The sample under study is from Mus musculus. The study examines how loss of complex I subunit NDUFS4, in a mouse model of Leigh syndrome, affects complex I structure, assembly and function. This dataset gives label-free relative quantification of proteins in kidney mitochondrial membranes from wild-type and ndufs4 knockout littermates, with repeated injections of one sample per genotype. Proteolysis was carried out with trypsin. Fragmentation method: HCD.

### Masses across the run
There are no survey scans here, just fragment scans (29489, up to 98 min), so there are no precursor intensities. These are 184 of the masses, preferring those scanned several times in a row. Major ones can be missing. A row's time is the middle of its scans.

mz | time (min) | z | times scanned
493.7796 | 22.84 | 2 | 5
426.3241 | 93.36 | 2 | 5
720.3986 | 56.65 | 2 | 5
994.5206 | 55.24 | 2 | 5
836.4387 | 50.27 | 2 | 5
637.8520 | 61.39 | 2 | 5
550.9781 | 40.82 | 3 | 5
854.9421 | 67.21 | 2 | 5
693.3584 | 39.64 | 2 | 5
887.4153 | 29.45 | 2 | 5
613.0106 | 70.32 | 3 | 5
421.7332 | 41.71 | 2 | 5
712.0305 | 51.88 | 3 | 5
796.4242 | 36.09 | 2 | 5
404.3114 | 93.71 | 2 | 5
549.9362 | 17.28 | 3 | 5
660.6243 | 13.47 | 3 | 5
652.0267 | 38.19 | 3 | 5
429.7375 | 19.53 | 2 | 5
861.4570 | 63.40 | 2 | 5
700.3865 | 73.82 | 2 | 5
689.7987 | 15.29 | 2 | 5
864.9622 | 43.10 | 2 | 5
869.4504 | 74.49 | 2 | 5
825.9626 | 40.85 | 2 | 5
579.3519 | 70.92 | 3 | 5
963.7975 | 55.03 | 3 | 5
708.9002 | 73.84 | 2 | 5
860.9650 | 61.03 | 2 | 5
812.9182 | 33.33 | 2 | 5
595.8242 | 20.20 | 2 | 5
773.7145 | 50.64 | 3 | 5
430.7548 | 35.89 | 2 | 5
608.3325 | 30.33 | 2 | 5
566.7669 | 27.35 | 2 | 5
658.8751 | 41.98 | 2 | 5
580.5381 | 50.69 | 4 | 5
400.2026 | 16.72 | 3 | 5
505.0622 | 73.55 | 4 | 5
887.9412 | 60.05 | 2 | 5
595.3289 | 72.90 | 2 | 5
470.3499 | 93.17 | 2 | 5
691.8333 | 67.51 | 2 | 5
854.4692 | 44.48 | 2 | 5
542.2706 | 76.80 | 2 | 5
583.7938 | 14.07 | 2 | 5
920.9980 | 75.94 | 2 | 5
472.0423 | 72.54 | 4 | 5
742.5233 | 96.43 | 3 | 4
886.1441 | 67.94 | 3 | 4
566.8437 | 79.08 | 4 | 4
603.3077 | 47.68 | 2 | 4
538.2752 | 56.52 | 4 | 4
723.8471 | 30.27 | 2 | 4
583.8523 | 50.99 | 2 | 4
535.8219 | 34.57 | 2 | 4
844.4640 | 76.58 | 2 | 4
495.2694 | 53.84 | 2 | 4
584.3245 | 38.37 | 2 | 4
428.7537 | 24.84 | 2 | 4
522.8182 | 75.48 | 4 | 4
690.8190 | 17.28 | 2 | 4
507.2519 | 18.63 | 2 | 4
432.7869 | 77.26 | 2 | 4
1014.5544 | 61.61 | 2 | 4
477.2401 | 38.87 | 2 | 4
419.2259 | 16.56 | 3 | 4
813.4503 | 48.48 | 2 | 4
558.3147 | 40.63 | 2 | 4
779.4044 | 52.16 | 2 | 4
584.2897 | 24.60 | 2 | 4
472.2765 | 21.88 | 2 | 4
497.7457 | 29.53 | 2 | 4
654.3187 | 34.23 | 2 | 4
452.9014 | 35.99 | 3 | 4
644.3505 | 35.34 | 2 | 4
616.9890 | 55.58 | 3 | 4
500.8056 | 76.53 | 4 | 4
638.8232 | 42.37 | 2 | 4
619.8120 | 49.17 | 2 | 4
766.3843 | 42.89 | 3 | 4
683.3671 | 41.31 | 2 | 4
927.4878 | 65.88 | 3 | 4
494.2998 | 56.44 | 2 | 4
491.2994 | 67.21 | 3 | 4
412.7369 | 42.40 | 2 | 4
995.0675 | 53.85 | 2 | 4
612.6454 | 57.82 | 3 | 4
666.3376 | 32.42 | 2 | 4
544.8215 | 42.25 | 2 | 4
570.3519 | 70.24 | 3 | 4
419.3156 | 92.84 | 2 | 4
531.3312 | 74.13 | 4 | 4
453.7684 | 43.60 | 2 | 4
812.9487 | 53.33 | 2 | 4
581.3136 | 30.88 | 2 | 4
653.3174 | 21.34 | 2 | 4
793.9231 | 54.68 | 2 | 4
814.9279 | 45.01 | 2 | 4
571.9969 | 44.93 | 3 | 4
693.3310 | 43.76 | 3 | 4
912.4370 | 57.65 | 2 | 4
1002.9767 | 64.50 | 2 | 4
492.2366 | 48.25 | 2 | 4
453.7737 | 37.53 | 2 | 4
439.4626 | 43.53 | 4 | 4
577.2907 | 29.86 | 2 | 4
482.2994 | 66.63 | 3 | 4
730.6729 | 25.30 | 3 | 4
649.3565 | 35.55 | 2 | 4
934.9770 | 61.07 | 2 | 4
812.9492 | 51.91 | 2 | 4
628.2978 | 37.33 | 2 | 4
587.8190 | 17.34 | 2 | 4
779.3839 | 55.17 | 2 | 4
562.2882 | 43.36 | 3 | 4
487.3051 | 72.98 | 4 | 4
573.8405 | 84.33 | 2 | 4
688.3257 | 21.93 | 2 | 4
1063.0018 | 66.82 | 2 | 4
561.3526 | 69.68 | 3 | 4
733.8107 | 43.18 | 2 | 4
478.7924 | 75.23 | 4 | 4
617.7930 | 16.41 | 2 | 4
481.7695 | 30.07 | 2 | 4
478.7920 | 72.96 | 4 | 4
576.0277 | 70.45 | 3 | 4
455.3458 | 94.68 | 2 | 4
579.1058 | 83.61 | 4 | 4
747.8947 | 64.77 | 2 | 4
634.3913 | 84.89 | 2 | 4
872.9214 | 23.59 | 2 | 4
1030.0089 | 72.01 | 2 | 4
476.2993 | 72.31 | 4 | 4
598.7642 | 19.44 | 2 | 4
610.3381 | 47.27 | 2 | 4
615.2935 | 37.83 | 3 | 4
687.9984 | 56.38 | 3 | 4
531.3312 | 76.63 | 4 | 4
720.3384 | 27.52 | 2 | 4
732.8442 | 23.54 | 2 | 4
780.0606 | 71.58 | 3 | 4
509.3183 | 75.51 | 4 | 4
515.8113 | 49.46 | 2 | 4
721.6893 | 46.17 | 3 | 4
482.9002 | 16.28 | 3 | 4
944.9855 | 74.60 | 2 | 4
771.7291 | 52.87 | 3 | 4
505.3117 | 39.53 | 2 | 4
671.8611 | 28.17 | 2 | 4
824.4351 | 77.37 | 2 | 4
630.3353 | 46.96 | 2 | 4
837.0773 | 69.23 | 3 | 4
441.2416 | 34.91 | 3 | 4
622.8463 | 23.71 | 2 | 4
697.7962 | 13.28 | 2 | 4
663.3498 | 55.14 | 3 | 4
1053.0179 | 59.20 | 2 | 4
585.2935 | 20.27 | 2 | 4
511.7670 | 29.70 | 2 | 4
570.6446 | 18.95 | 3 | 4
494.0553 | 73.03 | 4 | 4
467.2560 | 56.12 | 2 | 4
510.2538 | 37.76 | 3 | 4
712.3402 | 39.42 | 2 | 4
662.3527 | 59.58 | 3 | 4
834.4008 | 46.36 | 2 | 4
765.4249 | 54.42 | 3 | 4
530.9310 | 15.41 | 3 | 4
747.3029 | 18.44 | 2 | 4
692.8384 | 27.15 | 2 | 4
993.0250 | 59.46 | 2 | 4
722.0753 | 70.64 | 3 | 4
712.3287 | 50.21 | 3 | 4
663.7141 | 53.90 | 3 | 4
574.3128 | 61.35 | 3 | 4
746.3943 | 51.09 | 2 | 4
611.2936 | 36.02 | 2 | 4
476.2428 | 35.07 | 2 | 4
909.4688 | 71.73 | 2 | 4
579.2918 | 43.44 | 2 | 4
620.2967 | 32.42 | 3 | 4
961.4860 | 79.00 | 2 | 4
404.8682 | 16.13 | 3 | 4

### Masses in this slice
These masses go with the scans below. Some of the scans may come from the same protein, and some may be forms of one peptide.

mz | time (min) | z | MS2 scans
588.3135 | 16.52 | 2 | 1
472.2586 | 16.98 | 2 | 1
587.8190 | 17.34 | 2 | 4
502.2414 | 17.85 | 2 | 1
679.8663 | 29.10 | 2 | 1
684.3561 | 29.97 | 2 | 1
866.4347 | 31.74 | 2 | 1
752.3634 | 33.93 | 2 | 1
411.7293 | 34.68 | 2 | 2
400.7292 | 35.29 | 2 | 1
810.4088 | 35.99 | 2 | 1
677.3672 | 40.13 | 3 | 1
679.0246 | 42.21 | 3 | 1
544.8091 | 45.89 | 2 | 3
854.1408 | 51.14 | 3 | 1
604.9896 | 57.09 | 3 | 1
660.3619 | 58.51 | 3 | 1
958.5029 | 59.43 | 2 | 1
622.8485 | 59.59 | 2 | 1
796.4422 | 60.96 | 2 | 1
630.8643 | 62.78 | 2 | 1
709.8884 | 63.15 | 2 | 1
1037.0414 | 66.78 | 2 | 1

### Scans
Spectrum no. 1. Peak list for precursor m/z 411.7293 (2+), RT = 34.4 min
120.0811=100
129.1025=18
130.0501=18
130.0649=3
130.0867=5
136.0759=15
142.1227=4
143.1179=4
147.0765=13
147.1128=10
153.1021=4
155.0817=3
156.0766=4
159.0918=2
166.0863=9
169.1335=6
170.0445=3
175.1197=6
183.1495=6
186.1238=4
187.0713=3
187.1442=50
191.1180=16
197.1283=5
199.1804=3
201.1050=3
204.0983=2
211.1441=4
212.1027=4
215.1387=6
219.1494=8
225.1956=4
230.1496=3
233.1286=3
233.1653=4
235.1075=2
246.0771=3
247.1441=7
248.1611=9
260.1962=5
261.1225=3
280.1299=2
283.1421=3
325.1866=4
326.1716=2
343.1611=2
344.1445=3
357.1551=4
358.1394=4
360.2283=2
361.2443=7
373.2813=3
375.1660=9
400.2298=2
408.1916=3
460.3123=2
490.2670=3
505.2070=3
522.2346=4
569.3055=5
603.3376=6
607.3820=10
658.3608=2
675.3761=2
Possible identities:
- FGKPINF, possible
Ion assignments:
imm(F): 120.08
y1: 166.09
y2: 280.13
internal PIN: 325.19
y4: 490.27
y6-17: 658.36
y6: 675.38

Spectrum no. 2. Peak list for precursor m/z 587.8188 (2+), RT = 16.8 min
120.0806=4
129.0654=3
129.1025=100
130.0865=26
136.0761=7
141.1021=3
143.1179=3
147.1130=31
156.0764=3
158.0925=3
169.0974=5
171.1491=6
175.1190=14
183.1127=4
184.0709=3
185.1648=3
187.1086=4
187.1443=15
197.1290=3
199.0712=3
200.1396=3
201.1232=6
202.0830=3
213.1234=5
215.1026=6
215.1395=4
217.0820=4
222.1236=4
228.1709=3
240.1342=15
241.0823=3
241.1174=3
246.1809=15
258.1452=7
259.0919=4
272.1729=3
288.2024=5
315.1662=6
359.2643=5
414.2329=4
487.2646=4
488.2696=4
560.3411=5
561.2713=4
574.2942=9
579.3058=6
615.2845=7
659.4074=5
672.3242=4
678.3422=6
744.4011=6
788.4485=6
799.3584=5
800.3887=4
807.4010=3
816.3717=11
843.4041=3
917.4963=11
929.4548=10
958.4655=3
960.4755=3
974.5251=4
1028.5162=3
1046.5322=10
Possible identities:
- KEEEVSNLVK, confident
Ion assignments:
y1-18: 129.10
y1-17: 130.09
y1: 147.11
y2-18: 228.17
b2-18: 240.13
b2-17: 241.12
y2: 246.18
b2: 258.15
internal SNL: 315.17
y3: 359.26
internal VSNL: 414.23
y5: 560.34
precursor-17^2+: 579.31
y6: 659.41
y7: 788.45
b7: 816.37
y8: 917.50
b8: 929.45
b9: 1028.52
y9: 1046.53

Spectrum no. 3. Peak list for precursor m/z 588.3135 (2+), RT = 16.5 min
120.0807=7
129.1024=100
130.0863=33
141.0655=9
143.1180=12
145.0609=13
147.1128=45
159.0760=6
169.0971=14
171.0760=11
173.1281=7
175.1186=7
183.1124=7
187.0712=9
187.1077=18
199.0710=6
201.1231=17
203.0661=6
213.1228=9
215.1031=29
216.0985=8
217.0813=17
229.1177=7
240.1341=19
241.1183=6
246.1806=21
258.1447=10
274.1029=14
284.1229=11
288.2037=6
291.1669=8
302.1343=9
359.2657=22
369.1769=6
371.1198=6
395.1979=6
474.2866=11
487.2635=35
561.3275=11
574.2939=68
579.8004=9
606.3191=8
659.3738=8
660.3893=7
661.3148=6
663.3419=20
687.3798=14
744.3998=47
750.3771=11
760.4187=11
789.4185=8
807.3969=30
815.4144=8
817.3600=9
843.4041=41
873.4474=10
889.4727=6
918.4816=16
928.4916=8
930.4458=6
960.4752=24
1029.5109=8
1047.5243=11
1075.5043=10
Compared with scan 2, this peptide measures about 0.99 Da heavier. Shared peaks include that scan's b2, y1, y2 and y3. Moved by the same mass: that scan's b7 to 817.36, b8 to 930.45, b9 to 1029.51, y5 to 561.33, y6 to 660.39.
Possible identities:
- KEEEVSN(deam)LVK, confident
Ion assignments:
y1-18: 129.10
y1-17: 130.09
y1: 147.11
b2-18: 240.13
b2-17: 241.12
y2: 246.18
b2: 258.14
internal VSN(deam)-18: 284.12
internal VSN(deam): 302.13
y3: 359.27
b3-18: 369.18
y4: 474.29
y5: 561.33
precursor-17^2+: 579.80
y6: 660.39
b7: 817.36
y8: 918.48
b8: 930.45
b9: 1029.51
y9: 1047.52

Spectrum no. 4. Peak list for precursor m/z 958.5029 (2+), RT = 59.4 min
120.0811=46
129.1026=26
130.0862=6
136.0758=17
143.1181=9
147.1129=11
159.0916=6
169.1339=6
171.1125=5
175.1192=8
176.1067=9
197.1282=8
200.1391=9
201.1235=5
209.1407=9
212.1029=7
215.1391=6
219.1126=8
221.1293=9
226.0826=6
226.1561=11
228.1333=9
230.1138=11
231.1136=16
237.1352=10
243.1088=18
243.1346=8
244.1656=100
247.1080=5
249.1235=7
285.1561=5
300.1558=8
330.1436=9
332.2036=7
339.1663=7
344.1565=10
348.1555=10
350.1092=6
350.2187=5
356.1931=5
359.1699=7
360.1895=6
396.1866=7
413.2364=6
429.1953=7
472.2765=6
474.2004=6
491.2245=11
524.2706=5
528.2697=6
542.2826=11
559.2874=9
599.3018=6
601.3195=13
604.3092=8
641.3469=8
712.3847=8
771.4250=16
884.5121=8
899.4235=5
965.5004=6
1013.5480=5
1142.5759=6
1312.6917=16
Possible identities:
- FTQNLGLEELGIELDPK, confident
Ion assignments:
imm(F): 120.08
y1-18: 129.10
y1-17: 130.09
internal LG-28: 143.12
y1: 147.11
internal LG: 171.11
internal NL-28: 200.14
internal TQ-18: 212.10
internal LE-28: 215.14
a2: 221.13
y2-18: 226.16
internal NL: 228.13
internal TQ: 230.11
b2-18: 231.11
internal QN: 243.11
internal LE: 243.13
y2: 244.17
b2: 249.12
internal NLG: 285.16
internal GLE: 300.16
internal TQN: 344.16
internal QNL: 356.19
b3-18: 359.17
internal LGLE: 413.24
internal GLEE: 429.20
y4: 472.28
b4-17: 474.20
b4: 491.22
y5: 601.32
b5: 604.31
y7: 771.43
y8: 884.51
y9: 1013.55
y12: 1312.69

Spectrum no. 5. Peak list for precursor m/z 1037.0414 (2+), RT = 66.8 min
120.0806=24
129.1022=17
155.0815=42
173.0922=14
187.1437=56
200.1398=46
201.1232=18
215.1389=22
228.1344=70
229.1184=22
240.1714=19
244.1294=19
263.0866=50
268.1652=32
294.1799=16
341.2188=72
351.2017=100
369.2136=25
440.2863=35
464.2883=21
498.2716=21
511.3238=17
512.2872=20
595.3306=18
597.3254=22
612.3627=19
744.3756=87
Possible identities:
- NILVATGSEVTPFPGITIDE, probable
Ion assignments:
imm(F): 120.08
internal PG: 155.08
internal AT: 173.09
internal IT-28: 187.14
a2: 200.14
internal VT: 201.12
internal IT: 215.14
b2: 228.13
internal EV: 229.12
y2: 263.09
internal PGI: 268.17
b3: 341.22
internal PGIT: 369.21
b4: 440.29
b5: 511.32
internal PFPGI: 512.29
internal PGITID: 597.33
b6: 612.36
y7: 744.38

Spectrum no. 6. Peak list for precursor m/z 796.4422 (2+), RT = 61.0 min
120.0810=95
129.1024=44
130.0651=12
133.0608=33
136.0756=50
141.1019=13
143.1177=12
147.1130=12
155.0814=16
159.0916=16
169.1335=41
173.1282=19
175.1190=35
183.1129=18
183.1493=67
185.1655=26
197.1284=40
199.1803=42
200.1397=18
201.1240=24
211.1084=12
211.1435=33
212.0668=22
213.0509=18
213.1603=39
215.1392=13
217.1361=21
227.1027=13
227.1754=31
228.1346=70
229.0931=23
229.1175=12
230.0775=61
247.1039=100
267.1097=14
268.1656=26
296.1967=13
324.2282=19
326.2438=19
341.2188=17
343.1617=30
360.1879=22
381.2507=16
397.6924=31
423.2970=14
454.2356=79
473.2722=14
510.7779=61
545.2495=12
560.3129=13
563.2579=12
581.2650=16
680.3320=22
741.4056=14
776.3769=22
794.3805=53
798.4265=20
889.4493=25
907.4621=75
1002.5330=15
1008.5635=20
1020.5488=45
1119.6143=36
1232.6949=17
Possible identities:
- EHGGSIVNIIVLLNN, confident
Ion assignments:
y1: 133.06
internal SI-28: 173.13
internal SI-18: 183.11
internal IV-28: 185.17
internal II-28: 199.18
internal NI-28: 200.14
internal SI: 201.12
internal IV: 213.16
internal II: 227.18
internal NI: 228.13
y2-18: 229.09
y2-17: 230.08
y2: 247.10
b2: 267.11
internal IIV: 326.24
internal NII: 341.22
y3-17: 343.16
y3: 360.19
b8^2+: 397.69
b9^2+: 454.24
y4: 473.27
b10^2+: 510.78
b11^2+: 560.31
b6-18: 563.26
b6: 581.27
b7: 680.33
b8-18: 776.38
b8: 794.38
b9-18: 889.45
b9: 907.46
b10-18: 1002.53
b10: 1020.55
b11: 1119.61
b12: 1232.69

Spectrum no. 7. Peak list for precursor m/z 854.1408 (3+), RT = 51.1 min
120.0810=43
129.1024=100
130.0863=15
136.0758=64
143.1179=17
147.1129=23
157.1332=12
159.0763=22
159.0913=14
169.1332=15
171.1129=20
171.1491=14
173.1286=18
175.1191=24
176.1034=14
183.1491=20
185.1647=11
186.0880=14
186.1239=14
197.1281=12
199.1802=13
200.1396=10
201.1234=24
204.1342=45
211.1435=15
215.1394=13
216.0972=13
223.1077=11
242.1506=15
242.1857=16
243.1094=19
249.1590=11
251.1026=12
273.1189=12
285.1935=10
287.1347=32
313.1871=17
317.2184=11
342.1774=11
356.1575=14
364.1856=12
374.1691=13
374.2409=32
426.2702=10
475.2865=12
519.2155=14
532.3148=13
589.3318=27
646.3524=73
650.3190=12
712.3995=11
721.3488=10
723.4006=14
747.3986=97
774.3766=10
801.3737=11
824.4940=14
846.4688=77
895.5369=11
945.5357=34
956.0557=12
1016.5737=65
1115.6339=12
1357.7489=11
Possible identities:
- TGQSYLAAGLLKNQVAVVTGGGTGIGK, confident
Ion assignments:
y1-18: 129.10
y1-17: 130.09
imm(Y): 136.08
internal GL-28: 143.12
y1: 147.11
b2: 159.08
internal GL: 171.11
internal VT-28: 173.13
internal GQ: 186.09
y2-18: 186.12
internal VT: 201.12
y2: 204.13
internal QS: 216.10
internal SY-28: 223.11
internal AGL: 242.15
internal LK: 242.19
internal NQ: 243.11
internal SY: 251.10
internal GQS: 273.12
b3: 287.13
internal LAAG: 313.19
y3: 317.22
internal NQV: 342.18
b4-18: 356.16
internal SYL: 364.19
b4: 374.17
y4: 374.24
y5: 475.29
b5-18: 519.22
y6: 532.31
y7: 589.33
y8: 646.35
b6: 650.32
b7: 721.35
y9: 747.40
b8-18: 774.38
y10: 846.47
y11: 945.54
y21^2+: 956.06
y12: 1016.57
y13: 1115.63
y15: 1357.75

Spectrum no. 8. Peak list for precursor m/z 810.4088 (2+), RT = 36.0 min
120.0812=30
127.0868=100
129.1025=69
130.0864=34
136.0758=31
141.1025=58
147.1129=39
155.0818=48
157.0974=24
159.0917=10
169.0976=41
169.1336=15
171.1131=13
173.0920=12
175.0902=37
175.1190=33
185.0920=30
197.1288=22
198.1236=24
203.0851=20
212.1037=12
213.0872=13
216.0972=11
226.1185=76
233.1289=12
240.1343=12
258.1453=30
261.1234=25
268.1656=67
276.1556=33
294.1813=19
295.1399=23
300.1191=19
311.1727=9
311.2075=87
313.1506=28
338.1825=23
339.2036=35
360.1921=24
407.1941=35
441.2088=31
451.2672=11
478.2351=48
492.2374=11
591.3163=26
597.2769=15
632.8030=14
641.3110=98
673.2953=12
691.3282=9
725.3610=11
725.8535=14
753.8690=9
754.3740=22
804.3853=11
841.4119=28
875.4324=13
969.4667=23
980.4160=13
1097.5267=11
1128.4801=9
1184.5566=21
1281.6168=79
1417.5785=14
Possible identities:
- IGPAPSQQSYLAMEK, confident
Ion assignments:
y1-18: 129.10
y1-17: 130.09
imm(Y): 136.08
y1: 147.11
b2: 171.11
internal GPA: 226.12
y2-18: 258.15
b3: 268.17
y2: 276.16
internal PSQ-18: 295.14
a4: 311.21
internal PSQ: 313.15
b4: 339.20
y3: 407.19
internal PSQQ: 441.21
y4: 478.24
y5: 591.32
y11-17^2+: 632.80
y11^2+: 641.31
y13^2+: 725.36
y14^2+: 753.87
y6: 754.37
y7: 841.41
y8: 969.47
y9: 1097.53
y10: 1184.56
y11: 1281.62

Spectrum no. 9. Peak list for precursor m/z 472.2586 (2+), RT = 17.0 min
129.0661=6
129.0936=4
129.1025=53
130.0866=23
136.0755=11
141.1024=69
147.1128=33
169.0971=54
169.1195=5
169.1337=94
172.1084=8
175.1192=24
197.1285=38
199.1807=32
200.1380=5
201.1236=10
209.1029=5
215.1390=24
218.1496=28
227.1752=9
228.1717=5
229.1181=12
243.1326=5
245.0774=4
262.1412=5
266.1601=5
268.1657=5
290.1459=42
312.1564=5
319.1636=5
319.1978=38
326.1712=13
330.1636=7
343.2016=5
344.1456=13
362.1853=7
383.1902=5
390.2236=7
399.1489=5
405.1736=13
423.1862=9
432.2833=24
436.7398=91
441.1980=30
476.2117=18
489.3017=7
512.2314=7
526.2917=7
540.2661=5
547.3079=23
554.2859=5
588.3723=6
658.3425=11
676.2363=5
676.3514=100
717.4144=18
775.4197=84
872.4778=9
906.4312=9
Possible identities:
- APVEDITAK, confident
Ion assignments:
y1-18: 129.10
y1-17: 130.09
a2: 141.10
y1: 147.11
b2: 169.10
internal PV-28: 169.13
internal PV: 197.13
y2-18: 200.14
y2-17: 201.12
internal IT: 215.14
y2: 218.15
internal VE: 229.12
internal ED: 245.08
b3: 268.17
y3: 319.20
internal PVE: 326.17
y6-17^2+: 330.16
internal VED: 344.15
y4: 432.28
y8^2+: 436.74
internal PVED: 441.20
b5: 512.23
y5: 547.31
internal PVEDI: 554.29
y6-18: 658.34
y6: 676.35
y7: 775.42
y8: 872.48

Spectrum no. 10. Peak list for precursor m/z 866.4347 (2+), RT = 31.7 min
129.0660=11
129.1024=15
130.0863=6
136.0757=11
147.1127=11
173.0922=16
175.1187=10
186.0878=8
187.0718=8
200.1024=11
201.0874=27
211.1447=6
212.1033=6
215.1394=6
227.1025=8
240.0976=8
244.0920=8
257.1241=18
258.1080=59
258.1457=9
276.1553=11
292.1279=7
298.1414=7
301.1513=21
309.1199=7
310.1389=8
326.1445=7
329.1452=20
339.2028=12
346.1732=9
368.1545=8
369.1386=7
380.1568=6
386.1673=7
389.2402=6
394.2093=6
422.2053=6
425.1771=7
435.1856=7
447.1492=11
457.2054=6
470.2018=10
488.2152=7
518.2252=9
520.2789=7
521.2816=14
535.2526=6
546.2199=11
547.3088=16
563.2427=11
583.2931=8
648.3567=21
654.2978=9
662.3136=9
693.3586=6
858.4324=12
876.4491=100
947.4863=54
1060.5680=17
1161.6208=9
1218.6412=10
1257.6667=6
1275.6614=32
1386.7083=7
Possible identities:
- AEGAQGGTIAPMTGTIEK, confident
Ion assignments:
internal GA: 129.07
y1-18: 129.10
y1-17: 130.09
y1: 147.11
a2: 173.09
internal QG: 186.09
internal EG: 187.07
internal AQ: 200.10
b2: 201.09
internal TI: 215.14
b3-18: 240.10
internal GAQ: 257.12
b3: 258.11
y2-18: 258.15
y2: 276.16
a4: 301.15
b4: 329.15
internal EGAQ: 386.17
y3: 389.24
b5: 457.21
internal PMTGT: 488.22
y5: 547.31
y6: 648.36
y14-18^2+: 693.36
y8-18: 858.43
y8: 876.45
y9: 947.49
y10: 1060.57
y11: 1161.62
y12: 1218.64
y13: 1275.66

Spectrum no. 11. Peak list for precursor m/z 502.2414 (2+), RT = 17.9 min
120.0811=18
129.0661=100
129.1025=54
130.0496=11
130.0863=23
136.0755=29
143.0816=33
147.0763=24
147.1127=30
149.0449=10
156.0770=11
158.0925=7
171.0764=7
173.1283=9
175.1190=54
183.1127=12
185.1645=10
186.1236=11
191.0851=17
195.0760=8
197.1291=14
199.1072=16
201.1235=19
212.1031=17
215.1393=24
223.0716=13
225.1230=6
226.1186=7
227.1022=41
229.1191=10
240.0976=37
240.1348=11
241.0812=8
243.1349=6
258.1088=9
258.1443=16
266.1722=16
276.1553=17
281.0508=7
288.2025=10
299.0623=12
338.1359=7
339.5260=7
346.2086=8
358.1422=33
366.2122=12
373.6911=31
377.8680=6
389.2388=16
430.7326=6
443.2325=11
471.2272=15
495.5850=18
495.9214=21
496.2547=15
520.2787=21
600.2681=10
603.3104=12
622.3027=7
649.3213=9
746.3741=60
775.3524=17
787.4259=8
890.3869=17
Possible identities:
- EQPEMLEK, confident
Ion assignments:
y1-18: 129.10
y1-17: 130.09
y1: 147.11
b2-18: 240.10
b2-17: 241.08
b2: 258.11
y2-18: 258.14
y2: 276.16
b3-17: 338.14
internal PEM: 358.14
y6^2+: 373.69
y3: 389.24
internal PEML: 471.23
y4: 520.28
internal PEMLE: 600.27
y5: 649.32
y6: 746.37

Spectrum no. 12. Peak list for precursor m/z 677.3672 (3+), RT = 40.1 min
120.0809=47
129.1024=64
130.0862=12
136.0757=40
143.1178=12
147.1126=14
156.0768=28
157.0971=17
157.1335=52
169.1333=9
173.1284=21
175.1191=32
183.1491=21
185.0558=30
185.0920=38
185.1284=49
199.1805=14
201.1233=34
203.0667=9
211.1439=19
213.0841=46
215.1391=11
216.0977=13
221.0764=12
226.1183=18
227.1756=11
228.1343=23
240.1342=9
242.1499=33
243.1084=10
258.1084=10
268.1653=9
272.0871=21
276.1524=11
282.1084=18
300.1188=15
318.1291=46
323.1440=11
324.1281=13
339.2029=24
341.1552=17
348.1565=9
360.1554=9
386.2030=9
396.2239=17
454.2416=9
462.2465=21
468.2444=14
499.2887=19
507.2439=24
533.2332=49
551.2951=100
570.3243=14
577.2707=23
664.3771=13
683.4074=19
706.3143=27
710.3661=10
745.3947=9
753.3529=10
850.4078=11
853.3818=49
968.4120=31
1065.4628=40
Possible identities:
- IAAGEKIPLSQEEIPLQGH, probable
Ion assignments:
y1: 156.08
a2: 157.13
b2: 185.13
internal AGE: 258.11
y5^2+: 276.15
y3-18: 323.14
y3-17: 324.13
internal PLQ: 339.20
y3: 341.16
internal AGEK: 386.20
internal PLQG: 396.22
y4: 454.24
y5: 551.30
b6: 570.32
y6: 664.38
b7: 683.41

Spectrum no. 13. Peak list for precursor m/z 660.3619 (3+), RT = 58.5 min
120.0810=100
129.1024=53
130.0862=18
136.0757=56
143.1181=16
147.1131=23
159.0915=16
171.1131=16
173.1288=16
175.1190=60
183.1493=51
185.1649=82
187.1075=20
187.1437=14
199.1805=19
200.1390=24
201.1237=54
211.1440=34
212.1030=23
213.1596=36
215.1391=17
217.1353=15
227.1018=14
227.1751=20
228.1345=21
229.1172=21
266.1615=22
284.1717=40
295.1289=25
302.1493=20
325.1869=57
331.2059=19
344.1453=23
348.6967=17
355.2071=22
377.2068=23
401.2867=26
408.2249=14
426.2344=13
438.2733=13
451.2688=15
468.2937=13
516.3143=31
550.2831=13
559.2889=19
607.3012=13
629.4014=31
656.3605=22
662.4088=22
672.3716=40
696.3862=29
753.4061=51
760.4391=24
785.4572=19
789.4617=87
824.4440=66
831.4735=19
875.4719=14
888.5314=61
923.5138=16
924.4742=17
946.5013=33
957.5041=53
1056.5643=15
Possible identities:
- IPNIYAIGDVVAGPMLAHK, confident
Ion assignments:
y1-18: 129.10
y1-17: 130.09
imm(Y): 136.08
y1: 147.11
a2: 183.15
b2: 211.14
internal VAG: 228.13
y2-18: 266.16
y2: 284.17
b3: 325.19
y6^2+: 348.70
y3: 355.21
y7^2+: 377.21
b4: 438.27
y4-17: 451.27
y4: 468.29
internal PMLAH: 550.28
internal PNIYA: 559.29
b6: 672.37
y6: 696.39
y7: 753.41
b7: 785.46
y8: 824.44
y9: 923.51
b9: 957.50
b10: 1056.56

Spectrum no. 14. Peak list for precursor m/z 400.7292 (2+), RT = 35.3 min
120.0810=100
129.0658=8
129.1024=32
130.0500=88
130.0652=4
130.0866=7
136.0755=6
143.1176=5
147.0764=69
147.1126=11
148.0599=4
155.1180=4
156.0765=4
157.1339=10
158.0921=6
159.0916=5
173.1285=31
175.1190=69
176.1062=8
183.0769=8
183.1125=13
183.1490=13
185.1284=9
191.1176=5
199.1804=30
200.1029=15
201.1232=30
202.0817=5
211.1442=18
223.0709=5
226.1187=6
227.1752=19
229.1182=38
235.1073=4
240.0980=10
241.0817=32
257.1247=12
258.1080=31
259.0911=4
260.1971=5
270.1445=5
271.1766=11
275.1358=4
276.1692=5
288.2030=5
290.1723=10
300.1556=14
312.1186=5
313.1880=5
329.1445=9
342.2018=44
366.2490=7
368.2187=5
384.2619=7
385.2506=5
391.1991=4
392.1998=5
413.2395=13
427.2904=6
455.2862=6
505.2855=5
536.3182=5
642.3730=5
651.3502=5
Possible identities:
- LDLIAQQ, possible
- IDLIAQQ, possible
The sequence fits with Ile and with Leu.
Ion assignments (first sequence):
y1-18: 129.07
y1-17: 130.05
y1: 147.08
a2: 201.12
b2: 229.12
y2-18: 257.12
y2-17: 258.11
y2: 275.14
internal IAQ: 313.19
y3-17: 329.14
b3: 342.20
internal DLIA: 413.24
a4: 427.29
b4: 455.29

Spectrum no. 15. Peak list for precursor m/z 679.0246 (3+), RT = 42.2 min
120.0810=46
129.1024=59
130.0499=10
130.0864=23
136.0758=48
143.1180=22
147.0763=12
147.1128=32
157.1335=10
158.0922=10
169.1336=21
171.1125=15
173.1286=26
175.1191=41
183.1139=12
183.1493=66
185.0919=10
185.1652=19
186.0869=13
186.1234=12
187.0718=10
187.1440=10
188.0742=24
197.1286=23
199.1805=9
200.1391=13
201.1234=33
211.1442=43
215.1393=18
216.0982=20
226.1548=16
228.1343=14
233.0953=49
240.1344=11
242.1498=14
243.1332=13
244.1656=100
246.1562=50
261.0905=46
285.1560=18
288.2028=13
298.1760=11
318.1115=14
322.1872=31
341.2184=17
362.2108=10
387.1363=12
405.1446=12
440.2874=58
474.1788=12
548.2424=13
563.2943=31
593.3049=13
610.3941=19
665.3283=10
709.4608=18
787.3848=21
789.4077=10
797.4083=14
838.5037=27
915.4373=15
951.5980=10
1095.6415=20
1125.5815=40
Possible identities:
- IPLSQEEIPLQGHAFEAR, probable
Ion assignments:
imm(F): 120.08
y1-17: 158.09
y1: 175.12
a2: 183.15
b2: 211.14
y2: 246.16
internal PLS: 298.18
y10^2+: 563.29
y5: 593.30
y7: 787.38
b7: 797.41
y8: 915.44
y10: 1125.58

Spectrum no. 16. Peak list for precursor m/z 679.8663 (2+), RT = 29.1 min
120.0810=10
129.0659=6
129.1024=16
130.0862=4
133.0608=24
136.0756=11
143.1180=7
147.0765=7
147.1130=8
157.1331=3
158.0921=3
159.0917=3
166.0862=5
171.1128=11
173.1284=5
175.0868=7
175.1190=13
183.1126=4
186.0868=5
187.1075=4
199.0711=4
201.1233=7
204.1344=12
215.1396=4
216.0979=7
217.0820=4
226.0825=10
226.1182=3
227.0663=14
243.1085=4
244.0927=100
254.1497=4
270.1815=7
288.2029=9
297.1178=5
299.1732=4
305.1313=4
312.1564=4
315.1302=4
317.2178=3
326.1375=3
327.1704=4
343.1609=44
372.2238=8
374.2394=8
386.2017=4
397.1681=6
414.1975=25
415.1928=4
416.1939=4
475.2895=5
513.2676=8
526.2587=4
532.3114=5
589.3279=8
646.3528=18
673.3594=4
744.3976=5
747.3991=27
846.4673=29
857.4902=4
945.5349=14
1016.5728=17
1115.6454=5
Compared with scan 7, the neutral mass is about 1201.68 Da lighter. Shared peaks include that scan's y6, y7, y8, y9, y10, y11, y12 and y13.
Possible identities:
- N(deam)QVAVVTGGGTGIGK, probable
- NQ(deam)VAVVTGGGTGIGK, unlikely
Positional isomers that this scan does not fully resolve.
Ion assignments (first sequence):
y1-18: 129.10
y1-17: 130.09
internal VA-28: 143.12
y1: 147.11
internal VA: 171.11
internal VT-28: 173.13
internal VT-18: 183.11
y2-17: 187.11
internal VT: 201.12
y2: 204.13
a2: 216.10
b2-18: 226.08
b2-17: 227.07
b2: 244.09
internal VAV: 270.18
internal QVA: 299.17
y3: 317.22
b3-17: 326.14
b3: 343.16
y4: 374.24
a4: 386.20
b4-17: 397.17
b4: 414.20
y5: 475.29
b5: 513.27
y6: 532.31
y7: 589.33
y8: 646.35
y9: 747.40
y10: 846.47
y11: 945.53
y12: 1016.57
y13: 1115.65

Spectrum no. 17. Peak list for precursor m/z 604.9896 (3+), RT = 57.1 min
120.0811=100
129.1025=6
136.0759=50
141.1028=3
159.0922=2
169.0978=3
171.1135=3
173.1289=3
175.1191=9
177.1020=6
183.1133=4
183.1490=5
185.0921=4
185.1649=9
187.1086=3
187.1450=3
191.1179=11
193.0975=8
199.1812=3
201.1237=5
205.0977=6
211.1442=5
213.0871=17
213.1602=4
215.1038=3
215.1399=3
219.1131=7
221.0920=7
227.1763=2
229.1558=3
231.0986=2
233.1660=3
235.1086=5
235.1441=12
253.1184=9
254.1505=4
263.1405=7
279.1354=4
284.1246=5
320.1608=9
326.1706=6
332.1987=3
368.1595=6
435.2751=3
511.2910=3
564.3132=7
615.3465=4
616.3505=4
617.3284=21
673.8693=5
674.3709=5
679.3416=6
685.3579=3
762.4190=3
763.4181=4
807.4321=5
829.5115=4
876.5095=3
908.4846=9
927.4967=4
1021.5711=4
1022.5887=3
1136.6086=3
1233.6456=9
Possible identities:
- FGYVLPDITKDELFR, confident
Ion assignments:
imm(F): 120.08
imm(Y): 136.08
y1: 175.12
a2: 177.10
internal LP-28: 183.15
internal PD-28: 185.09
internal VL-28: 185.16
internal IT-28: 187.15
internal GY-28: 193.10
b2: 205.10
internal LP: 211.14
internal PD: 213.09
internal VL: 213.16
internal IT: 215.14
internal GY: 221.09
internal YV-28: 235.14
internal YV: 263.14
internal GYV: 320.16
internal LPD: 326.17
b3: 368.16
y3: 435.28
y8^2+: 511.29
y4: 564.31
y10^2+: 617.33
y11^2+: 673.87
y11^2+ 13C: 674.37
y5: 679.34
y6: 807.43
y7: 908.48
y8: 1021.57
y9: 1136.61
y10: 1233.65

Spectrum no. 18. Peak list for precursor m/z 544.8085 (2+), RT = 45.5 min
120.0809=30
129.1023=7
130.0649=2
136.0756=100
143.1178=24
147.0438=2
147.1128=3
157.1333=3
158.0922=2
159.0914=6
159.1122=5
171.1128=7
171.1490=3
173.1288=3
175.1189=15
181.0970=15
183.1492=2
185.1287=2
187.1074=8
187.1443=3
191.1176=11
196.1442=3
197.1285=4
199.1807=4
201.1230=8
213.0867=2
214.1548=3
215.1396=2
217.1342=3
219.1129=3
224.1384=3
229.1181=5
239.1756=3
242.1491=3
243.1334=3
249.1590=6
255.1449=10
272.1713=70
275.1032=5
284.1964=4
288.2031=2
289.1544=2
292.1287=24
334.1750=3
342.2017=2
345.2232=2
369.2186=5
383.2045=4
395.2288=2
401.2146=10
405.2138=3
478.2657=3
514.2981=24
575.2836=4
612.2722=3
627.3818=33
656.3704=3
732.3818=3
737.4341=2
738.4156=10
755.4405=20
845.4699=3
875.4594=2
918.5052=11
Possible identities:
- GLYQLLEPR, confident
Ion assignments:
imm(Y): 136.08
a2: 143.12
y1-17: 158.09
b2: 171.11
y1: 175.12
internal QL-28: 214.15
internal LE-28: 215.14
internal QL: 242.15
internal LE: 243.13
y2-17: 255.14
y2: 272.17
internal YQ: 292.13
b3: 334.18
y6-18^2+: 369.22
y3-18: 383.20
y3: 401.21
internal LYQ: 405.21
y4: 514.30
y5: 627.38
y6-18: 737.43
y6-17: 738.42
y6: 755.44
y7: 918.51

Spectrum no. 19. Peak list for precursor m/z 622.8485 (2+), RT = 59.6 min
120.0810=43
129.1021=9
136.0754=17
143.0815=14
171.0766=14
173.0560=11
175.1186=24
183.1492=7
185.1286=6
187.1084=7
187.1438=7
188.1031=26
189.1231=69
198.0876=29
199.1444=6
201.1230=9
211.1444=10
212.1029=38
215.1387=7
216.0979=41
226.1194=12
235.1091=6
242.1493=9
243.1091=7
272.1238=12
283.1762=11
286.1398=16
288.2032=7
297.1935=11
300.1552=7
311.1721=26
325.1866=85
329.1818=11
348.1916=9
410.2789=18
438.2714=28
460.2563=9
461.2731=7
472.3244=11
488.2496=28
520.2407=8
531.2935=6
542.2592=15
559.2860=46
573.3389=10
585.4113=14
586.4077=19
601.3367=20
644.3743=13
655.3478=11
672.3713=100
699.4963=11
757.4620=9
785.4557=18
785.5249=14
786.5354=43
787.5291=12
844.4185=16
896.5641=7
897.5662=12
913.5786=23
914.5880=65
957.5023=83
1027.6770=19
Relative to scan 13, the neutral mass is about 734.38 Da lighter. Shared peaks include that scan's b2, b3, b4, b6, b7 and b9.
Possible identities:
- IPNIYAIGDVVA, confident
Ion assignments:
imm(Y): 136.08
a2: 183.15
y2: 189.12
b2: 211.14
internal AIG: 242.15
internal GDV: 272.12
internal IGD: 286.14
a3: 297.19
b3: 325.19
internal IYA: 348.19
a4: 410.28
b4: 438.27
internal IYAI: 461.27
internal PNIY: 488.25
internal PNIYA: 559.29
a5: 573.34
b5: 601.34
a6: 644.37
b6-17: 655.35
b6: 672.37
a7: 757.46
b7: 785.46
b9: 957.50

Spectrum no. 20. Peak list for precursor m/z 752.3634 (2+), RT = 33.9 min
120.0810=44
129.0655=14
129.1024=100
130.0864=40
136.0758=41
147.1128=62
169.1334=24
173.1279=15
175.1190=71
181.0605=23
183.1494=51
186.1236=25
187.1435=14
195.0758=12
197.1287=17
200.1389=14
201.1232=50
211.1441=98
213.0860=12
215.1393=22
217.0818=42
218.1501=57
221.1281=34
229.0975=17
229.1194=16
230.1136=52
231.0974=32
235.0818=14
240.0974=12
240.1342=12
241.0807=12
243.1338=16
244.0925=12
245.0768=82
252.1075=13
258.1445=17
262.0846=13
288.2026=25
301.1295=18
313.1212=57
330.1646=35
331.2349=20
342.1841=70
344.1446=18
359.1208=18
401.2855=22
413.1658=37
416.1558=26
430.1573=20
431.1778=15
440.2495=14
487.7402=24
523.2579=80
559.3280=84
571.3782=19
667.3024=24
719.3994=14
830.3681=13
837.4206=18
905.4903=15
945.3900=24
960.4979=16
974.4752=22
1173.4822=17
Possible identities:
- DEVSVHYDPMIAK, confident
Ion assignments:
y1-18: 129.10
y1-17: 130.09
imm(Y): 136.08
y1: 147.11
y2-18: 200.14
y2-17: 201.12
a2: 217.08
y2: 218.15
b2: 245.08
y3: 331.23
internal PMI: 342.18
b3: 344.14
b4-18: 413.17
internal HYD: 416.16
b4: 431.18
y8^2+: 487.74
y5: 559.33
b6: 667.30
b7: 830.37
y7: 837.42
b8: 945.39
y8: 974.48
b10: 1173.48

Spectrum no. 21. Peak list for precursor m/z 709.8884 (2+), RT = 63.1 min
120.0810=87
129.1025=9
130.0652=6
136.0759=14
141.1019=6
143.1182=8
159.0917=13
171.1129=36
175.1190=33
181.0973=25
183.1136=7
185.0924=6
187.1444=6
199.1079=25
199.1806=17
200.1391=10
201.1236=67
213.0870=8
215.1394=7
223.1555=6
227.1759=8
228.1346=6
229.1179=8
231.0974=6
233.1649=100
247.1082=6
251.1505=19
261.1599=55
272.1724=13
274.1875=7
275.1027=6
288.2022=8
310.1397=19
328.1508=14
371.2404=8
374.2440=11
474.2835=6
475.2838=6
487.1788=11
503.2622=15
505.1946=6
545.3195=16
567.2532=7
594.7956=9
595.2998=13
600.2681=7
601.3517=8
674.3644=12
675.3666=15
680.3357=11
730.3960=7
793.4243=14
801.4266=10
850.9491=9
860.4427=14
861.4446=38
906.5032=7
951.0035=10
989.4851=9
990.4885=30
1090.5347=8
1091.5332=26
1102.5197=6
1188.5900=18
Possible identities:
- FILLDNTVHLFS, possible
Ion assignments:
imm(F): 120.08
a2: 233.16
b2: 261.16
b3: 374.24
y4: 503.26

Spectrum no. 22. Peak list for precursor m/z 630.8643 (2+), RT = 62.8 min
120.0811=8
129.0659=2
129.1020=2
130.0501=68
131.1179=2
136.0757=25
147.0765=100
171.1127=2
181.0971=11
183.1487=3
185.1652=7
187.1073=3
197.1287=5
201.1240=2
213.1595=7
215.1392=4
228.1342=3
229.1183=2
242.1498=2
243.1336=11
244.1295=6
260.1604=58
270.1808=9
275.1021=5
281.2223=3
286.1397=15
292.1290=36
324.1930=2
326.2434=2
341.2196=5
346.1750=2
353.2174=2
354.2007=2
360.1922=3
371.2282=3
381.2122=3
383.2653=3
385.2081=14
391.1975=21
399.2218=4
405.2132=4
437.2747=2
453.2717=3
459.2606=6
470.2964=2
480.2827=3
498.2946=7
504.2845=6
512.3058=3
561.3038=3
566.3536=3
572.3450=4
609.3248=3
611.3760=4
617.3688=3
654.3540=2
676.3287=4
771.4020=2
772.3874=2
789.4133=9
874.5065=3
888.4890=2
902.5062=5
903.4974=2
Possible identities:
- YQVLLDGLVLQ, confident
Ion assignments:
y1-18: 129.07
y1-17: 130.05
imm(Y): 136.08
y1: 147.08
internal GL: 171.11
internal VL-28: 185.17
internal LD-28: 201.12
internal VL: 213.16
internal QV: 228.13
internal LD: 229.12
y2-18: 242.15
y2-17: 243.13
y2: 260.16
internal GLV: 270.18
b2-17: 275.10
internal LDG: 286.14
b2: 292.13
internal VLL: 326.24
y3-18: 341.22
internal GLVL: 383.27
internal DGLV: 385.21
b3: 391.20
internal LLDG: 399.22
b4: 504.28
y5-17: 512.31
b5: 617.37
b7-18: 771.40
b7-17: 772.39
b7: 789.41
a8: 874.51
b8: 902.51

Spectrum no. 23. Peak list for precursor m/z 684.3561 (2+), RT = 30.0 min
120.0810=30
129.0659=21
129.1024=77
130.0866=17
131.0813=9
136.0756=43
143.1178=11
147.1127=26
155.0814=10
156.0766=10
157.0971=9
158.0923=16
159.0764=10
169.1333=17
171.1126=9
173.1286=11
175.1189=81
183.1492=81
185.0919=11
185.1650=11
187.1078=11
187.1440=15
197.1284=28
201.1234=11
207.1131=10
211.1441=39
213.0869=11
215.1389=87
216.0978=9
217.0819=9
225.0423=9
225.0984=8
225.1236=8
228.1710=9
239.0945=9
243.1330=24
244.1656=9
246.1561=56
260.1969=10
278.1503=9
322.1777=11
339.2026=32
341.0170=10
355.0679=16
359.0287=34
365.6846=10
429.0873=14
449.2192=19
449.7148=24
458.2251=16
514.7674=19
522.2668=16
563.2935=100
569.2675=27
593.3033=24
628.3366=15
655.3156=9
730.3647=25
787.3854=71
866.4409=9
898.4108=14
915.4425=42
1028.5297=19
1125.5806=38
Against scan 15, the neutral mass is about 667.35 Da lighter. The peaks in common include scan 15's y1, y2, y5, y7, y8, y10 and y10^2+.
Possible identities:
- EIPLQGHAFEAR, confident
Ion assignments:
imm(F): 120.08
y1-17: 158.09
y1: 175.12
internal IP-28: 183.15
internal IP: 211.14
a2: 215.14
b2-18: 225.12
b2: 243.13
y2: 246.16
b3-18: 322.18
internal PLQ: 339.20
y6^2+: 365.68
y8-18^2+: 449.22
y8-17^2+: 449.71
y8^2+: 458.23
y9^2+: 514.77
y4: 522.27
y10^2+: 563.29
y5: 593.30
y6: 730.36
y7: 787.39
y8-17: 898.41
y8: 915.44
y9: 1028.53
y10: 1125.58

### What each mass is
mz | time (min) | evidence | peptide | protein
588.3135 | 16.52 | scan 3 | KEEEVSN(deam)LVK | Pecr
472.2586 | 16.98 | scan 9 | APVEDITAK | Pecr
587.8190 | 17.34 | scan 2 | KEEEVSNLVK | Pecr
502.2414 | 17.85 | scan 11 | EQPEMLEK | Gstk1
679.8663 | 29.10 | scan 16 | N(deam)QVAVVTGGGTGIGK (site uncertain) | Pecr
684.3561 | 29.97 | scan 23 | EIPLQGHAFEAR | Mccc1
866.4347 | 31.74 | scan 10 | AEGAQGGTIAPMTGTIEK | Mccc1
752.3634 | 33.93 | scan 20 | DEVSVHYDPMIAK | Mccc1
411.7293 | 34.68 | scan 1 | FGKPINF (only a guess) | Dld, if the peptide is right
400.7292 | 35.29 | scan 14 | LDLIAQQ (I or L uncertain) | Atp6v1e1 (or a close relative)
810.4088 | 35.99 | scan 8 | IGPAPSQQSYLAMEK | Mccc1
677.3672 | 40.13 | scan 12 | IAAGEKIPLSQEEIPLQGH | Mccc1
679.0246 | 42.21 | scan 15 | IPLSQEEIPLQGHAFEAR | Mccc1
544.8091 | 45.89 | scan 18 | GLYQLLEPR | Atp6v1e1
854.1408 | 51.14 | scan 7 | TGQSYLAAGLLKNQVAVVTGGGTGIGK | Pecr
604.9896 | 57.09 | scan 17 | FGYVLPDITKDELFR | Mrpl15
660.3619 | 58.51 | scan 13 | IPNIYAIGDVVAGPMLAHK | Dld
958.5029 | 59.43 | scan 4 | FTQNLGLEELGIELDPK | Dld
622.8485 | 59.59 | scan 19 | IPNIYAIGDVVA | Dld
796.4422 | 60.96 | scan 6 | EHGGSIVNIIVLLNN | Pecr
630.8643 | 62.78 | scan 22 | YQVLLDGLVLQ | Atp6v1e1
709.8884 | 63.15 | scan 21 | FILLDNTVHLFS (only a guess) | Mccc1, if the peptide is right
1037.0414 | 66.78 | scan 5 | NILVATGSEVTPFPGITIDE | Dld

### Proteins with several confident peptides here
- Scans 2, 3, 6, 7, 9 and 16: 5 peptides of Peroxisomal trans-2-enoyl-CoA reductase (Pecr, Q99MZ7). These scans cover residues 6-32, 83-92, 114-122 and 149-163 of its 303 residues.
- Scans 4, 5, 13 and 19: 4 peptides of Dihydrolipoyl dehydrogenase, mitochondrial (Dld, O08749). These scans cover residues 178-197, 318-334 and 347-365 of its 509 residues. Scan 1 may belong here too.
- Scans 8, 10, 12, 15, 20 and 23: 6 peptides of Methylcrotonoyl-CoA carboxylase subunit alpha, mitochondrial (Mccc1, Q99MR8). These scans cover residues 94-108, 358-381, 420-432 and 638-655 of its 717 residues. Scan 21 may belong here too.
- Scans 14, 18 and 22: 3 peptides of V-type proton ATPase subunit E 1 (Atp6v1e1, P50518). These scans cover residues 112-131 and 200-206 of its 226 residues. 1 of the peptides could also come from a close relative.